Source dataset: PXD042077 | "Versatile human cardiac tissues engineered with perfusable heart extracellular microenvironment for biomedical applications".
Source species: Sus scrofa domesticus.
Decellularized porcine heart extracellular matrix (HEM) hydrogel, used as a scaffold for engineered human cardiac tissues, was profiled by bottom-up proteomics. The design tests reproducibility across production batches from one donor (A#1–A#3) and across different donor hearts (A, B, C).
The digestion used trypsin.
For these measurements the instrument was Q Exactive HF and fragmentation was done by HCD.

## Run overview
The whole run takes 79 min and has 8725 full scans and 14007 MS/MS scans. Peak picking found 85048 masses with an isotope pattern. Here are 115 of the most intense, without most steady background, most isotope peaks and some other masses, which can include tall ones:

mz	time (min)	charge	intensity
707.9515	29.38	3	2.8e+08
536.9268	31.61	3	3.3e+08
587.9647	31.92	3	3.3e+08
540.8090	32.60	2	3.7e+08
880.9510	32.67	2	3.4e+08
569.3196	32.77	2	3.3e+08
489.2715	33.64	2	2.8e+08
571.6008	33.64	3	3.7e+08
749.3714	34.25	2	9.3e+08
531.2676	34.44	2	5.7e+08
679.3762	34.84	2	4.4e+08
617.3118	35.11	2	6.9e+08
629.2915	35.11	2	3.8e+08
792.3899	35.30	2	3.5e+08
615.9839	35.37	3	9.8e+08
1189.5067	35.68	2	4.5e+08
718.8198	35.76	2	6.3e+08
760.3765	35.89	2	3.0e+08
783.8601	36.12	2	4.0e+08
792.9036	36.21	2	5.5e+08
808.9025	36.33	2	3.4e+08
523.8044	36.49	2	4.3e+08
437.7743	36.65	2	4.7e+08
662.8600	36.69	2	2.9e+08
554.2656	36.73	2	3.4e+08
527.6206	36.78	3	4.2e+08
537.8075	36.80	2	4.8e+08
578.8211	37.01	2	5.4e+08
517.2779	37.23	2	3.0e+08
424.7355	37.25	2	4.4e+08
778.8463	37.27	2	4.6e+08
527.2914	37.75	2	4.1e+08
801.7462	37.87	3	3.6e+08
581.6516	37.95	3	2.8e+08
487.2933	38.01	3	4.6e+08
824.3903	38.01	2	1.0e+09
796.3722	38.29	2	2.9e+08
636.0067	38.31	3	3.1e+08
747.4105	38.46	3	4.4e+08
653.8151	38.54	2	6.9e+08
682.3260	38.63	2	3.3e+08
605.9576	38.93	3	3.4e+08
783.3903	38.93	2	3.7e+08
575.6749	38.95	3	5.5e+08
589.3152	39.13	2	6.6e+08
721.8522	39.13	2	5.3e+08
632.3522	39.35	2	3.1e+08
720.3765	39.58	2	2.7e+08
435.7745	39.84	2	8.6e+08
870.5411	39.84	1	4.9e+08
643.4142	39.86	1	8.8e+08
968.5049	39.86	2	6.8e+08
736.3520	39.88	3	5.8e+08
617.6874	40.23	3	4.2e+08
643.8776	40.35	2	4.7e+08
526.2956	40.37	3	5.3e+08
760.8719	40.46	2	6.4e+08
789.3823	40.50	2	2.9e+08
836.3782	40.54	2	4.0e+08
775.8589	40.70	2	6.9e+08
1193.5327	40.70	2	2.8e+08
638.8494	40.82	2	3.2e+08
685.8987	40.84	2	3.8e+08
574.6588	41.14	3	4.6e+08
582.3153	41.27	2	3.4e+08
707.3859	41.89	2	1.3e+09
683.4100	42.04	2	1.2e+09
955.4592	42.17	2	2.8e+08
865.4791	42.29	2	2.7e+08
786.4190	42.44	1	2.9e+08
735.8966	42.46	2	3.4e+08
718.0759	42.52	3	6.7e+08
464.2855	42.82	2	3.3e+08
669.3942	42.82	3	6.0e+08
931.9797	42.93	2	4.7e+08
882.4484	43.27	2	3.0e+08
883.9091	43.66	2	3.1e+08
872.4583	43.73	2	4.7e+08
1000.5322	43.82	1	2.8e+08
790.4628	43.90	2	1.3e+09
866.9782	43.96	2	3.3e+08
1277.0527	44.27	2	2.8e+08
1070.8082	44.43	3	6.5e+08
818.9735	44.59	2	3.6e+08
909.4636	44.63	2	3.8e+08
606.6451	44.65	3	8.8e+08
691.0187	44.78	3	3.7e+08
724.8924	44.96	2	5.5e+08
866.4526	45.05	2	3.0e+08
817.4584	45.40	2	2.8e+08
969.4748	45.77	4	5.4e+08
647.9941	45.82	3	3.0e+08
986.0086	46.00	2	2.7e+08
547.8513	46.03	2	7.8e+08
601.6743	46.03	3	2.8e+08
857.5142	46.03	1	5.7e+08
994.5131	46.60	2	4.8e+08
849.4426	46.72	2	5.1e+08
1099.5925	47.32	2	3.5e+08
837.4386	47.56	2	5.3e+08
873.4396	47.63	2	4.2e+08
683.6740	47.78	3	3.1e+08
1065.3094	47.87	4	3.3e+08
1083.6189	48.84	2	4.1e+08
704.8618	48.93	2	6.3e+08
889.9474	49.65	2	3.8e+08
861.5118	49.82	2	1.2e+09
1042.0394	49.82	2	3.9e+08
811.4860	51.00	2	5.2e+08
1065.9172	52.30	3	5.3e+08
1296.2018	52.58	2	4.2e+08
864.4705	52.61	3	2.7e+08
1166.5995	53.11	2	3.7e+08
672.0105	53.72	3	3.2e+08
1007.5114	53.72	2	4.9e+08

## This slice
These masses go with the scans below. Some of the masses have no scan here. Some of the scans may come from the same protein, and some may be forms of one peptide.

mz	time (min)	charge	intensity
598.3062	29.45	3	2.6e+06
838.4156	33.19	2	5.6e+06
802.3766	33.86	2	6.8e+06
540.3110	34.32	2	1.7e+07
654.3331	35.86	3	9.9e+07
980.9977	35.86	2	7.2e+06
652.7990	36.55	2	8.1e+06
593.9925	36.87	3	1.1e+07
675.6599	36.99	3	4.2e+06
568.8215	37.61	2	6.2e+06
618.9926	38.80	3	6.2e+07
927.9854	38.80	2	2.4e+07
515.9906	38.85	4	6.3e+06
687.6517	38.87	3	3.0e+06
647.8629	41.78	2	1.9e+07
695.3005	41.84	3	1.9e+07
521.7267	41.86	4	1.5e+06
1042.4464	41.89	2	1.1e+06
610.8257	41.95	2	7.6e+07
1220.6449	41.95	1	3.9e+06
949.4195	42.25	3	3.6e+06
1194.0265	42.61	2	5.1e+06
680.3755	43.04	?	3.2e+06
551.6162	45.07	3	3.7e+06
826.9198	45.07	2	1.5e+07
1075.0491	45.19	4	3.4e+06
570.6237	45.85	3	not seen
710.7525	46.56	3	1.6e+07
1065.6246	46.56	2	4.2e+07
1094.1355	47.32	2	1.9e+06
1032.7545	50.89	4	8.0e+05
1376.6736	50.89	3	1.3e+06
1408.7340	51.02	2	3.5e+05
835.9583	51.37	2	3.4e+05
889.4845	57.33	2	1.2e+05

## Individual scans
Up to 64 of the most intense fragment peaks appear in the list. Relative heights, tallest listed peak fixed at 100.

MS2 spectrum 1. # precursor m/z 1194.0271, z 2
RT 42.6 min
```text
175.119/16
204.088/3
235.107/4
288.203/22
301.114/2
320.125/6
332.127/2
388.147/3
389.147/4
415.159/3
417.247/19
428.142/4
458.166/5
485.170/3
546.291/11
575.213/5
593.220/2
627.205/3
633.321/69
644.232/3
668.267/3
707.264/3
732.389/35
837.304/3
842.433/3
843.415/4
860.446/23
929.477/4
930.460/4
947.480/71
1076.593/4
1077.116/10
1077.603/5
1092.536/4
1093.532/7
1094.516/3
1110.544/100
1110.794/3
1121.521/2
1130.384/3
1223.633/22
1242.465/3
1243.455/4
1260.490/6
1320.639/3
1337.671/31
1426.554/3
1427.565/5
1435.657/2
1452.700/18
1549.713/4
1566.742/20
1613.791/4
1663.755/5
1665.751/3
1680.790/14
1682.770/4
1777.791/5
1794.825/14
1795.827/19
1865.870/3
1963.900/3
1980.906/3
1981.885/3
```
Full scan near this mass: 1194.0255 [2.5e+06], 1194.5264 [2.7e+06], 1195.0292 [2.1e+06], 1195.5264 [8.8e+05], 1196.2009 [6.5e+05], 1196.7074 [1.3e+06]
Assignments: nothing assigned
Peptide call: no confident match

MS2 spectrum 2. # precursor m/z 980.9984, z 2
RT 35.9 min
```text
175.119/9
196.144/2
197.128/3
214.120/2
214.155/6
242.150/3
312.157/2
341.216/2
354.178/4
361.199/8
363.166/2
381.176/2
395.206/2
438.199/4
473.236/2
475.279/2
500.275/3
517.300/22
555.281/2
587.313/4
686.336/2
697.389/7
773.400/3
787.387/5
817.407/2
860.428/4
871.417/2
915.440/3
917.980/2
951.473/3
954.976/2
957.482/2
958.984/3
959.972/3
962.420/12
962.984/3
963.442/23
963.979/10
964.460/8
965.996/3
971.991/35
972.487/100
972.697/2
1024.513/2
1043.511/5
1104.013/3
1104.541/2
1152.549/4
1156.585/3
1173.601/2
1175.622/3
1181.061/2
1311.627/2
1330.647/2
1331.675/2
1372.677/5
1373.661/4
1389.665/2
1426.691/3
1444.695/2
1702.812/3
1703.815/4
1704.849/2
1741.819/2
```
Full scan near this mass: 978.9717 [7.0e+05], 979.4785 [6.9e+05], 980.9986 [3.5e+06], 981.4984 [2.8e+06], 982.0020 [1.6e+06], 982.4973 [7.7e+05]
Assignments:
175.119: y1
214.155: a2
242.150: b2
312.157: b3-17
361.199: y2
473.236: b5
500.275: y3-17
517.300: y3
555.281: b6-17
587.313: y9(2+)
686.336: y5-17
773.400: y13(2+)
787.387: y6-17
860.428: y15(2+)
915.440: y7-17
971.991: precursor-18(2+)
972.487: precursor-17(2+)
1043.511: y8-17
1156.585: y9-17
1372.677: y11-17
1426.691: b14-18
1444.695: b14
1702.812: y15-17
1703.815: y15-17 M+1
Peptide call: QLSSGVSEIQQTADRWR (confidence 0.99)
From: Heat shock protein beta-1 (HSPB1, Q5S1U1)

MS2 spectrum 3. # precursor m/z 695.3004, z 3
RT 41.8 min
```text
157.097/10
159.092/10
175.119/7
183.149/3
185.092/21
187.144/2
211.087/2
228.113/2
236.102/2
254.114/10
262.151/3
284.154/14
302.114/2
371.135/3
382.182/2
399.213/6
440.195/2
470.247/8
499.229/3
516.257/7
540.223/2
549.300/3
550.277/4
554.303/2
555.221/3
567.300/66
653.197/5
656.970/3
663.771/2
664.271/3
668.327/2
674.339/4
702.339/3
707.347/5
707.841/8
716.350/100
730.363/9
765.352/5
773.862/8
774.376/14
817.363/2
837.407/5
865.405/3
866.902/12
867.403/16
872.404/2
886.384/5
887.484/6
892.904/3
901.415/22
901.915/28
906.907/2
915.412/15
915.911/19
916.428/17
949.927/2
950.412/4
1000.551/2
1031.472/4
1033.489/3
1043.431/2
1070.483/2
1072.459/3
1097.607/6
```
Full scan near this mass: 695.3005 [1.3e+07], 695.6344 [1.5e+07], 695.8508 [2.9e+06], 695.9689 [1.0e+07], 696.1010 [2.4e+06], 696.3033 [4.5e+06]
Assignments:
157.097: a2
159.092: W immonium
175.119: y1
185.092: b2
254.114: b3-98
262.151: y2
284.154: y5(2+)
302.114: internal WD
382.182: y3-17
399.213: y3
440.195: b4-98
470.247: y4
516.257: internal DPFR
550.277: y5-17
555.221: b5-98
567.300: y5
653.197: b5
702.339: internal PFRDW
707.347: y11-18(2+)
707.841: y11-17(2+)
716.350: y11(2+)
730.363: y6
765.352: y12-17(2+)
773.862: y12(2+)
865.405: internal PFRDWY
866.902: y13(2+)
867.403: y13(2+) M+1
901.415: y14-98(2+)
901.915: y14-98(2+) M+1
1031.472: y8
Peptide call: SPS(ph)WDPFRDWYPAHSR (confidence 0.99)
From: Heat shock protein beta-1 (HSPB1, Q5S1U1)

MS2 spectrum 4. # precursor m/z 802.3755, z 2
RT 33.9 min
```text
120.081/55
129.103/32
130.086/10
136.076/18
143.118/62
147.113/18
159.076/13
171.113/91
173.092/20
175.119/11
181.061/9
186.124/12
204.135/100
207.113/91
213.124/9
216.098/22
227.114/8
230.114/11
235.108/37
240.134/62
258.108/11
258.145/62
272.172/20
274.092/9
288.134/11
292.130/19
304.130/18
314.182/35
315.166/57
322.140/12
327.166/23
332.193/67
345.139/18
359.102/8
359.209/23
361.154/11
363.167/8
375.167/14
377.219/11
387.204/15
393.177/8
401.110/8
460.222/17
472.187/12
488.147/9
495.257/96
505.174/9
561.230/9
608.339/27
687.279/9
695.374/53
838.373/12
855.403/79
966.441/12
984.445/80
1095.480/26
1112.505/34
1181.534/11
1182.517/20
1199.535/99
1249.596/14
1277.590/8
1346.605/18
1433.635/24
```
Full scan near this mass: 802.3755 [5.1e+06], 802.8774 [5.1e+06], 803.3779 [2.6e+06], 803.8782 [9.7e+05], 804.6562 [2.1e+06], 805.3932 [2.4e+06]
Assignments:
120.081: F immonium
129.103: y1-18
130.086: y1-17
136.076: Y immonium
143.118: a2
147.113: y1
159.076: internal AS
171.113: b2
186.124: y2-18
204.135: y2
207.113: internal SF-28
216.098: internal SQ
230.114: internal QE-28
235.108: internal SF
240.134: b3-18
258.108: internal QE
258.145: b3
292.130: internal YQ
304.130: internal SFS-18
314.182: y3-18
315.166: y3-17
322.140: internal SFS
332.193: y3
345.139: internal SQE
361.154: internal C(cam)SL
363.167: internal FSQ
387.204: b4-18
393.177: internal ASFS
495.257: y4
505.174: internal SQEC(cam)
608.339: y5
695.374: y6
838.373: y7-17
855.403: y7
966.441: y8-18
984.445: y8
1095.480: y9-17
1112.505: y9
1181.534: y10-18
1182.517: y10-17
1199.535: y10
1346.605: y11
1433.635: y12
Peptide call: VASFSQEC(cam)SLYQGK (confidence 0.99)
From: Thiol proteinase inhibitor (KNG1, A0A8D1R1V5)

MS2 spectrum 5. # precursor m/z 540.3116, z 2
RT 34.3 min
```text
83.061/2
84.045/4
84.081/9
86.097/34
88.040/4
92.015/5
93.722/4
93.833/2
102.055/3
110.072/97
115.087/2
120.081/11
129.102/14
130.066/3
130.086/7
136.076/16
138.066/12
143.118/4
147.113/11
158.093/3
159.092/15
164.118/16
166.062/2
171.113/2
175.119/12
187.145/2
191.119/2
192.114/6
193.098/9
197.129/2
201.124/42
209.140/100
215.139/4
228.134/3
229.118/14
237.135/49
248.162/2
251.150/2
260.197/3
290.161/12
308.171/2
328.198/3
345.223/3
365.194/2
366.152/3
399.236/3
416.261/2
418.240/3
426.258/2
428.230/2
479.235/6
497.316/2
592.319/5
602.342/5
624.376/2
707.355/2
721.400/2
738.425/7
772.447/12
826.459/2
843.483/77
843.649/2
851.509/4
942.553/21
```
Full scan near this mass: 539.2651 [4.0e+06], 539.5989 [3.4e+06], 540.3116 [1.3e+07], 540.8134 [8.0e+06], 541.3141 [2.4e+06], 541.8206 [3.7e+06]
Assignments:
86.097: L/I immonium
110.072: H immonium
143.118: internal VA-28
158.093: y1-17
159.092: W immonium
171.113: internal VA
175.119: y1
209.140: a2
228.134: internal VAG
237.135: b2
290.161: b3-18
308.171: b3
328.198: y3-17
345.223: y3
365.194: b4
399.236: y4-17
416.261: y4
428.230: internal AGLW
602.342: y5
772.447: y7
826.459: y8-17
843.483: y8
942.553: y9
Peptide call: HVAGLWAGLR (confidence 0.99)
From: EMILIN-1 (A0A4X1TNP4)

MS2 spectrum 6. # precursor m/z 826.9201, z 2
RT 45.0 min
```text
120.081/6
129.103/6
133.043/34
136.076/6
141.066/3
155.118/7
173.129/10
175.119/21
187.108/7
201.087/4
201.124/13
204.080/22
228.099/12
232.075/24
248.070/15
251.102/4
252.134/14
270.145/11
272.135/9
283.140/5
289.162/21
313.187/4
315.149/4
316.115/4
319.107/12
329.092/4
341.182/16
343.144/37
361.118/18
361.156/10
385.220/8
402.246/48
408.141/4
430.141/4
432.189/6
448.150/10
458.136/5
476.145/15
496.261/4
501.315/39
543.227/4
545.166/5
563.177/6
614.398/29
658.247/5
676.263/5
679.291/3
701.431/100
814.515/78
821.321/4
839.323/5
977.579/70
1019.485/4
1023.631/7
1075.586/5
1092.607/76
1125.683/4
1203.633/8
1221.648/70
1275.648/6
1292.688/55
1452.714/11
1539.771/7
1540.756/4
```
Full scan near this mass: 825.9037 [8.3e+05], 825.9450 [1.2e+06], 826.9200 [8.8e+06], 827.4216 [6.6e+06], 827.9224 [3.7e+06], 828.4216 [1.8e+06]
Assignments:
133.043: C(cam) immonium
136.076: Y immonium
173.129: a2
175.119: y1
201.087: internal AE
201.124: b2
204.080: internal C(cam)A-28
232.075: internal C(cam)A
248.070: internal SC(cam)
272.135: y2-17
289.162: y2
316.115: internal AED
319.107: internal SC(cam)A
343.144: b3-18
361.118: internal C(cam)AE
361.156: b3
385.220: y3-17
402.246: y3
408.141: internal EDY
432.189: b4
448.150: internal SC(cam)AE
476.145: internal C(cam)AED
501.315: y4
543.227: b5-18
614.398: y5
658.247: b6-18
676.263: b6
701.431: y6
814.515: y7
821.321: b7-18
839.323: b7
977.579: y8
1075.586: y9-17
1092.607: y9
1203.633: y10-18
1221.648: y10
1275.648: y11-17
1292.688: y11
1452.714: y12
Peptide call: LSC(cam)AEDYLSLVLNR (confidence 0.99)
From: Albumin (ALB, P08835)

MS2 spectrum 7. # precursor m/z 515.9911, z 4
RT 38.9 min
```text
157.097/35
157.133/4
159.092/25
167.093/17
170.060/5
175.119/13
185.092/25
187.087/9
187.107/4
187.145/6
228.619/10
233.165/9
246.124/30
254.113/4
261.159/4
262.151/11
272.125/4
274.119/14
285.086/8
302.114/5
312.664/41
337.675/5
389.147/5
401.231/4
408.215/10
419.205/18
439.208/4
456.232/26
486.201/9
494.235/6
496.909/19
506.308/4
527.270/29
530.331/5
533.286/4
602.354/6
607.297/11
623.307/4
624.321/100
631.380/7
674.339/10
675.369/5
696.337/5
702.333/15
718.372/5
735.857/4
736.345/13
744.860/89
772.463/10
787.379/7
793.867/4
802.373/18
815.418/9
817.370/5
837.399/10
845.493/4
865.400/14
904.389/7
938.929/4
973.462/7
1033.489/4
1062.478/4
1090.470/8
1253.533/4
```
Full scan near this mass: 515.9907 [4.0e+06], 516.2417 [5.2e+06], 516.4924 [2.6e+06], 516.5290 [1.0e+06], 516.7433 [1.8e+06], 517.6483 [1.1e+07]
Against scan 3, the neutral mass is about 22.94 Da lighter. Recurring here: that scan's b2, y1 and y2.
Assignments:
157.097: a2
159.092: W immonium
175.119: y1
185.092: b2
228.619: y3(2+)
246.124: internal SW-28
254.113: b3-18
262.151: y2
272.125: b3
274.119: internal SW
302.114: internal WD
312.664: y5(2+)
389.147: internal SWD
401.231: internal PFR
419.205: internal FRD
439.208: y3-17
456.232: y3
486.201: internal PSWD
494.235: y15(4+)
496.909: y11(3+)
527.270: y4
607.297: y5-17
624.321: y5
696.337: y10(2+)
702.333: internal PFRDW
735.857: y11-18(2+)
736.345: y11-17(2+)
744.860: y11(2+)
787.379: y6
793.867: y12-17(2+)
802.373: y12(2+)
865.400: internal PFRDWY
938.929: y14(2+)
973.462: b8
Peptide call: SPSWDPFRDWYPAH(cam)SR (confidence 0.90)
From: Heat shock protein beta-1 (HSPB1, Q5S1U1)

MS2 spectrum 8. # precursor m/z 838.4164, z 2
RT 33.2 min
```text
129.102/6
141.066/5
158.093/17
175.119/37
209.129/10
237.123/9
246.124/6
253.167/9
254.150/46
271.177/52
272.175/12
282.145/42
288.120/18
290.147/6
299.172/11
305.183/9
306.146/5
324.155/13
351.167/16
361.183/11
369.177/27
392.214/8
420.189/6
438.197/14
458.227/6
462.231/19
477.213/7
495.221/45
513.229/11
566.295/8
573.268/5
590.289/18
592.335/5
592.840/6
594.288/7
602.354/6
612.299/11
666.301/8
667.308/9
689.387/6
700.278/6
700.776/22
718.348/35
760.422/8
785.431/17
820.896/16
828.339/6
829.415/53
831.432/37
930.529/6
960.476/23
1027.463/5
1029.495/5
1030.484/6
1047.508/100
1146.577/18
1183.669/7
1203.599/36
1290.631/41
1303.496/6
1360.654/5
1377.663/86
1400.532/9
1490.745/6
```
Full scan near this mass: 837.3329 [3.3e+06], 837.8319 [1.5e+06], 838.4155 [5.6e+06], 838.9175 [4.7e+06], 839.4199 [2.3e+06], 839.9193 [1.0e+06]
Assignments:
158.093: a1
175.119: y1
271.177: a2
282.145: b2-17
288.120: internal TAD
290.147: y2
299.172: b2
361.183: y3
369.177: b3-17
458.227: internal SEIQ
462.231: y4
513.229: b5-17
573.268: y5-17
590.289: y5
612.299: b6-17
718.348: y6
829.415: precursor-18(2+)
831.432: y7
960.476: y8
1029.495: y9-18
1030.484: y9-17
1047.508: y9
1146.577: y10
1203.599: y11
1290.631: y12
1377.663: y13
1490.745: y14
Peptide call: (cam)-QLSSGVSEIQQTADR (confidence 0.45)
From: Heat shock protein beta-1 (HSPB1, Q5S1U1), if the peptide is right

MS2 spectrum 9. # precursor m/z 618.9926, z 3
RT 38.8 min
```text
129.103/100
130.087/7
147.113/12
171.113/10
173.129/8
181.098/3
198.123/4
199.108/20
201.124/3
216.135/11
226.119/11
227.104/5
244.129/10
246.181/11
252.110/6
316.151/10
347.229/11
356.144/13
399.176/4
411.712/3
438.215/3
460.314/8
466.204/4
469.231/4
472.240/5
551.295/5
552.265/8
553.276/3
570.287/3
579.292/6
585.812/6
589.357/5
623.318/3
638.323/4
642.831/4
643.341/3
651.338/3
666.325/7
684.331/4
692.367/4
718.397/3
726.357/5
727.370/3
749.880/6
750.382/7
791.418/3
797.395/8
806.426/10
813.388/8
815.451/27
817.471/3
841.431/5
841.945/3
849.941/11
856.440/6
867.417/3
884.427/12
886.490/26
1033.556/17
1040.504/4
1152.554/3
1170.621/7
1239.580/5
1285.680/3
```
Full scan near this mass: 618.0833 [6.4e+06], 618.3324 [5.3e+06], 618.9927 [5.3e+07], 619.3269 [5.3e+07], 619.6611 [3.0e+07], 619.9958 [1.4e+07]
Assignments:
129.103: a1
130.087: y1-17
147.113: y1
173.129: internal SL-28
199.108: internal PE-28
201.124: internal SL
216.135: a2
226.119: b2-18
227.104: internal PE
244.129: b2
246.181: y2
252.110: internal NH
316.151: internal SLD
347.229: y3
356.144: internal PEE
399.176: internal NHF
411.712: b7(2+)
460.314: y4
466.204: internal DVNH
469.231: internal PEEL
472.240: b4
585.812: y10(2+)
589.357: y5
642.831: y11(2+)
692.367: y12(2+)
718.397: y6
749.880: y13(2+)
750.382: y13(2+) M+1
806.426: y14(2+)
815.451: y7
841.431: y15-17(2+)
849.941: y15(2+)
886.490: y8
1033.556: y9
1170.621: y10
Peptide call: (cam)-VSLDVNHFAPEELTVK (confidence 0.85)
From: Heat shock protein beta-1 (HSPB1, Q5S1U1)

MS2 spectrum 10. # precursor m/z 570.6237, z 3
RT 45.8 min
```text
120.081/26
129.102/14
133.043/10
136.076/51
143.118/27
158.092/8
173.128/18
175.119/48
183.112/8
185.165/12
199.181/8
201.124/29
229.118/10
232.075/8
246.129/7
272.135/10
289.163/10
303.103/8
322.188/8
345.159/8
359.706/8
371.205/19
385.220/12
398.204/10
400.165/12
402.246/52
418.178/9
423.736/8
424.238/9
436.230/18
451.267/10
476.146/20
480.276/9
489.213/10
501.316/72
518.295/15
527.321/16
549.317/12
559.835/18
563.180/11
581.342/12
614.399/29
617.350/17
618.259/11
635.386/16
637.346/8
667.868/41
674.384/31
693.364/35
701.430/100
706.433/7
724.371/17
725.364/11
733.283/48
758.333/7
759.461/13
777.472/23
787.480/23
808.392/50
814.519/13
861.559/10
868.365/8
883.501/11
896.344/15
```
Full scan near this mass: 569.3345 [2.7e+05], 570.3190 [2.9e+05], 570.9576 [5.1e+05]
Against scan 6, the neutral mass is about 57.02 Da heavier. The peaks in common include that scan's y1, y2, y3, y4, y5, y6 and y7. Moved by the same mass: that scan's b3 to 418.178, b4 to 489.213, b6 to 733.283, b7 to 896.344.
Assignments:
133.043: C(cam) immonium
136.076: Y immonium
143.118: a1
158.092: y1-17
173.128: internal LS-28
175.119: y1
183.112: internal LS-18
201.124: internal LS
232.075: internal C(cam)A
272.135: y2-17
289.163: y2
385.220: y3-17
400.165: b3-18
402.246: y3
418.178: b3
476.146: internal C(cam)AED
489.213: b4
501.316: y4
614.399: y5
618.259: b5
701.430: y6
733.283: b6
814.519: y7
896.344: b7
Peptide call: (cam)-LSC(cam)AEDYLSLVLNR (confidence 0.70)
From: Albumin (ALB, P08835), if the peptide is right

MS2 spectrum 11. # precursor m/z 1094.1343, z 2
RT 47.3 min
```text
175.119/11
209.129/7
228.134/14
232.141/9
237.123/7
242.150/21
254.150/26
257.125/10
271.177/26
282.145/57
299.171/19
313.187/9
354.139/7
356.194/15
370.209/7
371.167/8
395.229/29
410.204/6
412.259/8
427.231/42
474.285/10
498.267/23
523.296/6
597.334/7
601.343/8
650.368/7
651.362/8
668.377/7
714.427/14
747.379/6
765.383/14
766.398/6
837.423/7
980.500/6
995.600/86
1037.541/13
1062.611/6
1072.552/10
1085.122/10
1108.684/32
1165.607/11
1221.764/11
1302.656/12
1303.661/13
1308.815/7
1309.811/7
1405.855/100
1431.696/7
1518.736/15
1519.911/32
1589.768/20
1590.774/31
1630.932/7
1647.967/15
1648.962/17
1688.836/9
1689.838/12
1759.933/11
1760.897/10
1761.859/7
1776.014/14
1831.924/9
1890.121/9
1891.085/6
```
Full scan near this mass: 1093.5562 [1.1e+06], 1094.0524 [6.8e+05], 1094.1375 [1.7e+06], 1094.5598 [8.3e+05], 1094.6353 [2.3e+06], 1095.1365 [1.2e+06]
Assignments:
175.119: y1
232.141: y2
242.150: internal IQ
257.125: internal QQ
271.177: a2
282.145: b2-17
299.171: b2
370.209: internal IQQ
371.167: internal QQN
395.229: b3-17
412.259: b3
427.231: internal QQIG
601.343: y5
650.368: b5-18
668.377: b5
714.427: y6
765.383: b6-17
995.600: y9
1085.122: precursor-18(2+)
1108.684: y10
1221.764: y11
1308.815: y12
1309.811: y12 M+1
1405.855: y13
1519.911: y14
1630.932: y15-17
1647.967: y15
1648.962: y15 M+1
1776.014: y16
Peptide call: (cam)-QIIQQNPSLLPALLQQIGR (confidence 0.25)
From: UV excision repair protein RAD23 (A0A480DNV8), if the peptide is right

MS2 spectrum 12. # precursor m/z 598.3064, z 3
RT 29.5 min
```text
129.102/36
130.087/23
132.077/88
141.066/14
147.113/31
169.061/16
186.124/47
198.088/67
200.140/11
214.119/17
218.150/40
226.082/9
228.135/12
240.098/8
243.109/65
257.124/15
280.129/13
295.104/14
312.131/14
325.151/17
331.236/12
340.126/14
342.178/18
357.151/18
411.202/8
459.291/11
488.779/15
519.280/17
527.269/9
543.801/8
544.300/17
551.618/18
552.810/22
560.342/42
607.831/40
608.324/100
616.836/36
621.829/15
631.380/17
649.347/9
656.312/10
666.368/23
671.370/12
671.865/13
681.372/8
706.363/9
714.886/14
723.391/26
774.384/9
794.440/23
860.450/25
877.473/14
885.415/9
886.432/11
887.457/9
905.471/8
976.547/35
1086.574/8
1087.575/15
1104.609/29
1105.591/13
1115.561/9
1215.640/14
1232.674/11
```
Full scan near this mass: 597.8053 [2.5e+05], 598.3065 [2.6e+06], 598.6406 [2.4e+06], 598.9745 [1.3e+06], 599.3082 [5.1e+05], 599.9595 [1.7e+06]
Assignments: nothing assigned
Peptide call: unknown

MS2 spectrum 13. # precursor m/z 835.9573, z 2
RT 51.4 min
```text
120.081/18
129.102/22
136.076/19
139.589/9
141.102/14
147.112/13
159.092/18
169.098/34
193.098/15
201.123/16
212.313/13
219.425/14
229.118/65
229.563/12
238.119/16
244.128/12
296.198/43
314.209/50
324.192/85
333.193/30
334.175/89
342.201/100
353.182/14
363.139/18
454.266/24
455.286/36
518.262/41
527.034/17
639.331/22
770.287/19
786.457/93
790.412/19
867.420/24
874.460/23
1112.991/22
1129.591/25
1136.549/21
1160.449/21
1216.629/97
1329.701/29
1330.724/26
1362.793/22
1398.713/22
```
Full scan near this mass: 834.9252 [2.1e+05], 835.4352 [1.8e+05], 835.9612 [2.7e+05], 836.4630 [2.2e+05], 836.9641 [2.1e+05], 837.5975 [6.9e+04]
Assignments:
129.102: y1-18
147.112: y1
159.092: W immonium
201.123: a2
229.118: b2
244.128: internal KD
314.209: a3
324.192: b3-18
333.193: y2
342.201: b3
454.266: internal DPLK
455.286: b4
639.331: b6-18
786.457: y6
1129.591: y9
1216.629: y10
1329.701: y11
Peptide call: (ac)-VSLISDLDPLKDWK (confidence 0.99)
From: CUGBP Elav-like family member 2 (CELF2, A0A4X1TG54)

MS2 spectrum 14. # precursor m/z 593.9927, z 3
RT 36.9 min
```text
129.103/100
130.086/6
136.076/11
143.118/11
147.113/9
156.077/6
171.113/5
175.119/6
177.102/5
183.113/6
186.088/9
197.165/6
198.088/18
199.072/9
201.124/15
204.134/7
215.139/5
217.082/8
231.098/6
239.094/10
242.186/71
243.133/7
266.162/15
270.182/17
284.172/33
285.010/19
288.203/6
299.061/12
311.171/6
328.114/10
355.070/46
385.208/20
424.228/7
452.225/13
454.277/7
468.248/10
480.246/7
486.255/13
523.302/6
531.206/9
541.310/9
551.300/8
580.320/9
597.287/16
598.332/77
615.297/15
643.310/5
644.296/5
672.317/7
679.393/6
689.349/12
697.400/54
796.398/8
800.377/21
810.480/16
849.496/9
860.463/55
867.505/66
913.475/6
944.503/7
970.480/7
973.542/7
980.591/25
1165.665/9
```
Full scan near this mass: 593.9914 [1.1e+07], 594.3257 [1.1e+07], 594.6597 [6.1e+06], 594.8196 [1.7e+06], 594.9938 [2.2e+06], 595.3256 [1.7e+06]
Assignments:
129.103: a1
130.086: y1-17
143.118: internal LG-28
147.113: y1
171.113: internal LG
186.088: internal GQ
199.072: internal DT-18
217.082: internal DT
231.098: internal TE
242.186: a2
266.162: y2-18
270.182: b2
284.172: y2
385.208: b3
454.277: y4
468.248: b4-18
486.255: b4
523.302: y5-18
541.310: y5
580.320: y6-18
597.287: b5-18
598.332: y6
615.297: b5
672.317: b6
679.393: y7-18
697.400: y7
800.377: b7
810.480: y8
849.496: y9-18
867.505: y9
913.475: b8
970.480: b9
980.591: y10
1165.665: y12
Peptide call: (cam)-VLDTEGQLGLVGSGLHK (confidence 0.75)
From: EMILIN-1 (A0A4X1TNP4), if the peptide is right

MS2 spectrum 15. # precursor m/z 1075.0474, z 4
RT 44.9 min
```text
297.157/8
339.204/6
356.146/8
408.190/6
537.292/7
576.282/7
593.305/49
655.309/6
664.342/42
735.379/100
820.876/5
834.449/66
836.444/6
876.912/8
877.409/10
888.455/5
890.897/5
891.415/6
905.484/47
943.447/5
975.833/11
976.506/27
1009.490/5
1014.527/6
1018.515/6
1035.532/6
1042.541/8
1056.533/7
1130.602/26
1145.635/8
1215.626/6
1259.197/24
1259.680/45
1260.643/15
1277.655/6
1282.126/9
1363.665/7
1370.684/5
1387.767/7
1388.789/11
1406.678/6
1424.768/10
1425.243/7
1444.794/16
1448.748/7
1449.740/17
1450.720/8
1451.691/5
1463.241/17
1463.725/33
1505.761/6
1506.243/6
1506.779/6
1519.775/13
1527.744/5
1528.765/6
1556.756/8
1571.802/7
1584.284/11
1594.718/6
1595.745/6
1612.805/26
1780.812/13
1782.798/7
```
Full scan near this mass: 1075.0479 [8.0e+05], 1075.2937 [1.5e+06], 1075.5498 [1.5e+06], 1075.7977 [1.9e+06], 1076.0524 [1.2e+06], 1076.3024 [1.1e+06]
Assignments:
297.157: y5(2+)
339.204: internal PAAV
356.146: internal PEE
408.190: y3-17
537.292: y11(2+)
576.282: y5-17
593.305: y5
655.309: b5
664.342: y6
735.379: y7
834.449: y8
888.455: y9-17
890.897: b14(2+)
905.484: y9
975.833: b25(3+)
1014.527: y29(3+)
1056.533: b27(3+)
1130.602: y12
1259.197: y25(2+)
1282.126: b21(2+)
1370.684: b23-17(2+)
1463.241: b25(2+)
1519.775: b26(2+)
1584.284: b27(2+)
1594.718: b13
1612.805: b28(2+)
1780.812: b14
Peptide call: LPEEWSQWLSH(cam)SGWPGYVRPLPPPAIEGPAAVAAPAYSR (confidence 0.35)
From: Heat shock protein beta-1 (HSPB1, Q5S1U1), if the peptide is right

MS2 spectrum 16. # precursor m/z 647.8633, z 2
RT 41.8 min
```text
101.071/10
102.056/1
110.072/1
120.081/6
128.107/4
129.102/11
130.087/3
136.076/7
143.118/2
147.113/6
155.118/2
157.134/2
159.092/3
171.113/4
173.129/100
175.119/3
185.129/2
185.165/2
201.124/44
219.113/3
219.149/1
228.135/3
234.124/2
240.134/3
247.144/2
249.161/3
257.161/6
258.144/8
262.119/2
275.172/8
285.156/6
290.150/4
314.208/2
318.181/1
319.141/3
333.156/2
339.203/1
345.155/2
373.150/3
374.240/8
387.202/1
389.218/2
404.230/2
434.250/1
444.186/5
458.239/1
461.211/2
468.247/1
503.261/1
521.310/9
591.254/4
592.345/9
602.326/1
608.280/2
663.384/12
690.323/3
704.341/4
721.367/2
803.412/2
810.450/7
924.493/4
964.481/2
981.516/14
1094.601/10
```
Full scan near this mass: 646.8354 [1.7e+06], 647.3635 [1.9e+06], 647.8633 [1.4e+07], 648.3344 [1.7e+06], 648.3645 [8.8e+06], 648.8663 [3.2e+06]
Assignments:
101.071: Q immonium
120.081: F immonium
129.102: y1-18
130.087: y1-17
143.118: internal LG-28
147.113: y1
171.113: internal LG
173.129: a2
201.124: b2
219.113: internal FA
219.149: internal FV-28
228.135: internal VQ
234.124: internal NF-28
247.144: internal FV
257.161: y2-18
258.144: y2-17
262.119: internal NF
275.172: y2
285.156: internal LGN
290.150: internal FAA
314.208: b3
318.181: internal AFV
319.141: internal GNF
333.156: internal NFA
374.240: y3
389.218: internal AAFV
468.247: b5-17
521.310: y4
592.345: y5
663.384: y6
810.450: y7
924.493: y8
964.481: y9-17
981.516: y9
1094.601: y10
Peptide call: TVLGNFAAFVQK (confidence 0.99)
From: Albumin (ALB, P08835)

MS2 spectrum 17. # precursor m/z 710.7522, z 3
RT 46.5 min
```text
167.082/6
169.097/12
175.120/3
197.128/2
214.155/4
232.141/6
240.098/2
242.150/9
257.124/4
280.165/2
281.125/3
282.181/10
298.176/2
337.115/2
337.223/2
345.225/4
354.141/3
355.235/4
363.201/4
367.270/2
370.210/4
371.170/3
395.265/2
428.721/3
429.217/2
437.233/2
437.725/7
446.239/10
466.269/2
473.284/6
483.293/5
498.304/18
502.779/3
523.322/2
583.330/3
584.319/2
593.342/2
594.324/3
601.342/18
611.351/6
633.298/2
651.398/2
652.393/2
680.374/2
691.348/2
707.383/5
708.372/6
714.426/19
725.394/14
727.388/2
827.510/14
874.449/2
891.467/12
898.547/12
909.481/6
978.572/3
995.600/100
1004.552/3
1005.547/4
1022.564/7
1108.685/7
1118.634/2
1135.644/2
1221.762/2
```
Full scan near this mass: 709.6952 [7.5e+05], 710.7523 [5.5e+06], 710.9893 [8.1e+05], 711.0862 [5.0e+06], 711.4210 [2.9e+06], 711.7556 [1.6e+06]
Assignments:
169.097: internal PA
175.120: y1
214.155: a2
232.141: y2
242.150: b2
257.124: internal QQ
280.165: internal PSL-18
282.181: internal LPA
298.176: internal PSL
337.223: b3-18
345.225: y3
355.235: b3
370.210: internal IQQ
371.170: internal QQN
395.265: internal LLPA
466.269: b4-17
473.284: y4
483.293: b4
498.304: y9(2+)
523.322: internal PALLQ
584.319: y5-17
593.342: b5-18
594.324: b5-17
601.342: y5
611.351: b5
707.383: b6-18
708.372: b6-17
714.426: y6
725.394: b6
827.510: y7
891.467: b8-18
898.547: y8
909.481: b8
978.572: y9-17
995.600: y9
1004.552: b9-18
1005.547: b9-17
1022.564: b9
1108.685: y10
1135.644: b10
1221.762: y11
Peptide call: QIIQQNPSLLPALLQQIGR (confidence 0.99)
From: UV excision repair protein RAD23 (A0A480DNV8)

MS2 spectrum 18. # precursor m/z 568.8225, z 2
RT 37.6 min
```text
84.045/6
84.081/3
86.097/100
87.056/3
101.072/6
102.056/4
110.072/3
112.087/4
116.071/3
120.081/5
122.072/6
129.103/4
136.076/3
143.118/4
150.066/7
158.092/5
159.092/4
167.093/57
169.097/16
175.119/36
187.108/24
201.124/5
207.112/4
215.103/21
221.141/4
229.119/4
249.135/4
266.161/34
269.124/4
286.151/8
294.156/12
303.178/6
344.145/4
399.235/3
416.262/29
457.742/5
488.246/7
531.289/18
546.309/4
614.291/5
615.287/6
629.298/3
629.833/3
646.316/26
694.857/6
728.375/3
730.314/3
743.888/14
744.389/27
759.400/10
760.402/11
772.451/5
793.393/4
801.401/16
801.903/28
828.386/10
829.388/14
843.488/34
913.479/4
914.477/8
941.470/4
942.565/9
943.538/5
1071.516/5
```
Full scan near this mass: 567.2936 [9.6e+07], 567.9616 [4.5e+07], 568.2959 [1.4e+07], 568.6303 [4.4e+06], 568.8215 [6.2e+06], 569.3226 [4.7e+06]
Assignments:
86.097: L/I immonium
110.072: H immonium
112.087: R-17 immonium
158.092: y1-17
159.092: W immonium
167.093: a1
175.119: y1
266.161: a2
294.156: b2
399.235: y4-17
416.262: y4
772.451: y7
843.488: y8
942.565: y9
Peptide call: (cam)-HVAGLWAGLR (confidence 0.50); alternatively H(cam)VAGLWAGLR (confidence 0.40)
From: EMILIN-1 (A0A4X1TNP4)

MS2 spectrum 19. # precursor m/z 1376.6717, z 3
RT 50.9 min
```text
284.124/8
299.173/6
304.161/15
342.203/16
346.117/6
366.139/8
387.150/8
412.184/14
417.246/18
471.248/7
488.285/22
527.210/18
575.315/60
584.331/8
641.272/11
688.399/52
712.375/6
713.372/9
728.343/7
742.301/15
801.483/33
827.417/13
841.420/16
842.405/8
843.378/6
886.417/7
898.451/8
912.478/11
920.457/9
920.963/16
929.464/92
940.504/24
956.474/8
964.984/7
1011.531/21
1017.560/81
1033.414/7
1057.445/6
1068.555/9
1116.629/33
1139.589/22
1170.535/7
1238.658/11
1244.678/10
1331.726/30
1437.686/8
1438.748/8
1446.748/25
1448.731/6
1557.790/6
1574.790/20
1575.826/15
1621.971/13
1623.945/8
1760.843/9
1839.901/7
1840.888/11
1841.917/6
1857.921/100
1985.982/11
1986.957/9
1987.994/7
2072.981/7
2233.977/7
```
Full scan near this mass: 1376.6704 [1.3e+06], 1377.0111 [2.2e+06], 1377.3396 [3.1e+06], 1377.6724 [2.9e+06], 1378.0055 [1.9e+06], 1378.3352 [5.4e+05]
Assignments:
284.124: internal PGE
299.173: internal QVA
304.161: y2
342.203: b3
346.117: internal C(cam)GQ
387.150: internal EEQ
412.184: internal PGEQ
417.246: y3
471.248: y4-17
488.285: y4
527.210: internal PGEQD
575.315: y5
584.331: b5
688.399: y6
713.372: b6
801.483: y7
841.420: b7
920.457: y17-18(2+)
920.963: y17-17(2+)
929.464: y17(2+)
940.504: b8
956.474: y18-17(2+)
964.984: y18(2+)
1011.531: b9
1017.560: y9
1068.555: b10
1116.629: y10
1139.589: b11
1238.658: b12
1244.678: y11
1331.726: y12
1446.748: y13
1557.790: y14-17
1574.790: y14
1760.843: y16
1839.901: y17-18
1840.888: y17-17
1857.921: y17
1985.982: y19
2072.981: y20
Peptide call: LDLLEEQVAGAVQAC(cam)GQLC(cam)SGAPGEQDSQVSEILSALER (confidence 0.99)
From: EMILIN-1 (A0A4X1TNP4)

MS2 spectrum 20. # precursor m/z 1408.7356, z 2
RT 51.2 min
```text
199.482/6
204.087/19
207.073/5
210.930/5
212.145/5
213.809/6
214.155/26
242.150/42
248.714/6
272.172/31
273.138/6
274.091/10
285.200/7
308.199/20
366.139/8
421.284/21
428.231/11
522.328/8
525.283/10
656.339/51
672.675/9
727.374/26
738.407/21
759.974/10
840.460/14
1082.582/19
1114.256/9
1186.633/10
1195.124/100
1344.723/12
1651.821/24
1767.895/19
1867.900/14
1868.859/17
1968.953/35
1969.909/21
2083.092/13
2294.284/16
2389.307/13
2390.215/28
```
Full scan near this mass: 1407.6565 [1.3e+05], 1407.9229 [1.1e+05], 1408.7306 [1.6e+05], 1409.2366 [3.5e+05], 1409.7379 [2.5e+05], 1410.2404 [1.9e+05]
Assignments:
214.155: a2
242.150: b2
272.172: y2
308.199: internal PPL
421.284: internal PPLL
428.231: b3
522.328: internal PPLLT
525.283: b4
656.339: y6
727.374: y7
840.460: y8
1082.582: y10
1195.124: y22(2+)
1344.723: y12
1651.821: y15
1867.900: y17
1968.953: y18
Peptide call: (cam)-LAWPPLLTTDSGYYVLELAPSAEPR (confidence 0.65)
From: von Willebrand factor A domain containing 1 (LOC100525876, A0A4X1WAA7), if the peptide is right

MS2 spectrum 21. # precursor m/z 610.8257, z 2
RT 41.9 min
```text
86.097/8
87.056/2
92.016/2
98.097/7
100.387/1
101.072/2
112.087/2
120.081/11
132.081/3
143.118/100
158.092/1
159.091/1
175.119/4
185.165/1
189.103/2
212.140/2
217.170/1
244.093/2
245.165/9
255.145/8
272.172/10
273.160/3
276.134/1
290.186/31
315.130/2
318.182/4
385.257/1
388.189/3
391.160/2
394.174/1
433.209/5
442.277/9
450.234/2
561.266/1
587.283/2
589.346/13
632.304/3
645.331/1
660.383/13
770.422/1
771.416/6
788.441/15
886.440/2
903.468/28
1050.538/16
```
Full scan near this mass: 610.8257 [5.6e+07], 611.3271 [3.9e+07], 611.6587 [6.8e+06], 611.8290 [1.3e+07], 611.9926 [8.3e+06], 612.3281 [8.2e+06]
Assignments:
86.097: L/I immonium
101.072: Q immonium
112.087: R-17 immonium
120.081: F immonium
143.118: a1
158.092: y1-17
175.119: y1
244.093: internal DQ
255.145: y2-17
272.172: y2
276.134: internal AFG
290.186: a2
315.130: internal DQA
318.182: b2
385.257: y3
391.160: internal FDQ
433.209: b3
442.277: y4
561.266: b4
589.346: y5
632.304: b5
660.383: y6
771.416: y7-17
788.441: y7
886.440: y8-17
903.468: y8
1050.538: y9
Peptide call: (cam)-LFDQAFGLPR (confidence 0.85)
From: Heat shock protein beta-1 (HSPB1, Q5S1U1)

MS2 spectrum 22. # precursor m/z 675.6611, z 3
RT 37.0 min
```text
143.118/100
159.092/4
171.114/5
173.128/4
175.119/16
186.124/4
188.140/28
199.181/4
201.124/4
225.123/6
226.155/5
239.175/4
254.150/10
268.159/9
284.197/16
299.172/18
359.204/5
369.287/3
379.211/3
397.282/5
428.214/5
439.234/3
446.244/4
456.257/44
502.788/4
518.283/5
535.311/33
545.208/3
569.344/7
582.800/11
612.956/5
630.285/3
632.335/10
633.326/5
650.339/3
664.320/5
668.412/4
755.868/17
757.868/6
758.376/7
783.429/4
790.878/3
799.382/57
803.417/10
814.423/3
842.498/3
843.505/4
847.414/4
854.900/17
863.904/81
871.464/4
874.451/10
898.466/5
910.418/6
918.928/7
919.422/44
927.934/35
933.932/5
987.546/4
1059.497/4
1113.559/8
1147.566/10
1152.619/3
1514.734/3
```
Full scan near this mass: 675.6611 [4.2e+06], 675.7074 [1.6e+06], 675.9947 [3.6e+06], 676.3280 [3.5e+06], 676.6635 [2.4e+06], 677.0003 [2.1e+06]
Assignments:
143.118: a1
171.114: b1
175.119: y1
268.159: y4(2+)
299.172: b2
428.214: b3
446.244: y8(2+)
502.788: y9(2+)
518.283: y4-17
535.311: y4
582.800: y10(2+)
632.335: y11(2+)
650.339: y5
755.868: y13(2+)
799.382: y14(2+)
803.417: y7-17
854.900: y15-18(2+)
863.904: y15(2+)
874.451: y8-17
918.928: y16-18(2+)
919.422: y16-17(2+)
927.934: y16(2+)
987.546: y9-17
1147.566: y10-17
Peptide call: (cam)-LQESC(cam)SVC(cam)LAGLDGFRR (confidence 0.85)
From: EMILIN-1 (A0A4X1TNP4)

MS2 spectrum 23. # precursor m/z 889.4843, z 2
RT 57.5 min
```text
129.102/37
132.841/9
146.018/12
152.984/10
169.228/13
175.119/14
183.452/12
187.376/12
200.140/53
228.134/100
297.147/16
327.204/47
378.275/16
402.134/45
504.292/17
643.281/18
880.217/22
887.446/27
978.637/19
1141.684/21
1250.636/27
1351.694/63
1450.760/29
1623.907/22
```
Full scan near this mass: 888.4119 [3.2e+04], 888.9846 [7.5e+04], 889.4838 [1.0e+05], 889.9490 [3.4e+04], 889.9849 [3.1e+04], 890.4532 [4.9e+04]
Assignments: nothing assigned
Peptide call: unidentified

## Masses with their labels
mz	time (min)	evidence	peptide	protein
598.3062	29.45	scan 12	not assigned	-
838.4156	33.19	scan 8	(cam)-QLSSGVSEIQQTADR (only a guess)	HSPB1, if the peptide is right
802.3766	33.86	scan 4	VASFSQEC(cam)SLYQGK	KNG1
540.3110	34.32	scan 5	HVAGLWAGLR	EMILIN-1 (A0A4X1TNP4)
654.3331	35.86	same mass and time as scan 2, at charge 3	QLSSGVSEIQQTADRWR	HSPB1
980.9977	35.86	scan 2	QLSSGVSEIQQTADRWR	HSPB1
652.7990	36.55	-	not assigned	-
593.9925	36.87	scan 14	(cam)-VLDTEGQLGLVGSGLHK (uncertain)	EMILIN-1 (A0A4X1TNP4), if the peptide is right
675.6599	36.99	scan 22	(cam)-LQESC(cam)SVC(cam)LAGLDGFRR	EMILIN-1 (A0A4X1TNP4)
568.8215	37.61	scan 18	(cam)-HVAGLWAGLR (site uncertain)	EMILIN-1 (A0A4X1TNP4)
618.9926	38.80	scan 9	(cam)-VSLDVNHFAPEELTVK	HSPB1
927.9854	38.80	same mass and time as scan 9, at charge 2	(cam)-VSLDVNHFAPEELTVK	HSPB1
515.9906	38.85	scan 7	SPSWDPFRDWYPAH(cam)SR	HSPB1
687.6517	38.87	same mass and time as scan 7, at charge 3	SPSWDPFRDWYPAH(cam)SR	HSPB1
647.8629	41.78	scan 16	TVLGNFAAFVQK	ALB
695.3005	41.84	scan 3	SPS(ph)WDPFRDWYPAHSR	HSPB1
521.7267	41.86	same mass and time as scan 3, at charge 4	SPS(ph)WDPFRDWYPAHSR	HSPB1
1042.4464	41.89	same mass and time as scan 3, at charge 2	SPS(ph)WDPFRDWYPAHSR	HSPB1
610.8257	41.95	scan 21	(cam)-LFDQAFGLPR	HSPB1
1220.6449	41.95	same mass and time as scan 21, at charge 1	(cam)-LFDQAFGLPR	HSPB1
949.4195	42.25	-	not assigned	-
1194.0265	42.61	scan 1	not assigned	-
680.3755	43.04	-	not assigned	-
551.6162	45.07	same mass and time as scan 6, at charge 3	LSC(cam)AEDYLSLVLNR	ALB
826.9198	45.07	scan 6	LSC(cam)AEDYLSLVLNR	ALB
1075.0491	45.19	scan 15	LPEEWSQWLSH(cam)SGWPGYVRPLPPPAIEGPAAVAAPAYSR (only a guess)	HSPB1, if the peptide is right
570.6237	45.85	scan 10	(cam)-LSC(cam)AEDYLSLVLNR (uncertain)	ALB, if the peptide is right
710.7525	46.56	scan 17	QIIQQNPSLLPALLQQIGR	UV excision repair protein RAD23 (A0A480DNV8)
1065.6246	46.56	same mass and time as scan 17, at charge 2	QIIQQNPSLLPALLQQIGR	UV excision repair protein RAD23 (A0A480DNV8)
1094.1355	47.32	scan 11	(cam)-QIIQQNPSLLPALLQQIGR (only a guess)	UV excision repair protein RAD23 (A0A480DNV8), if the peptide is right
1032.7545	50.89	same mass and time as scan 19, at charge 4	LDLLEEQVAGAVQAC(cam)GQLC(cam)SGAPGEQDSQVSEILSALER	EMILIN-1 (A0A4X1TNP4)
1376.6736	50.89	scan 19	LDLLEEQVAGAVQAC(cam)GQLC(cam)SGAPGEQDSQVSEILSALER	EMILIN-1 (A0A4X1TNP4)
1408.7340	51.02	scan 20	(cam)-LAWPPLLTTDSGYYVLELAPSAEPR (uncertain)	von Willebrand factor A domain containing 1 (A0A4X1WAA7), if the peptide is right
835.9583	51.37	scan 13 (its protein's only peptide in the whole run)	(ac)-VSLISDLDPLKDWK	CELF2 (rests on one peptide)
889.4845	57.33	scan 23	not assigned	-

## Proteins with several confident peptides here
- Scans 2, 3, 7, 9 and 21: 4 peptides of Heat shock protein beta-1 (HSPB1, Q5S1U1). These scans cover residues 13-38 and 82-114 of its 207 residues. Scans 8 and 15 may belong here too.
- Scans 5, 18, 19 and 22: 3 peptides of EMILIN-1 (A0A4X1TNP4). These scans cover residues 291-307, 457-495 and 747-756 of its 1000 residues. Scan 14 may belong here too.
- Scans 6 and 16: 2 peptides of Albumin (ALB, P08835). These scans cover residues 469-482 and 569-580 of its 607 residues. Scan 10 may belong here too.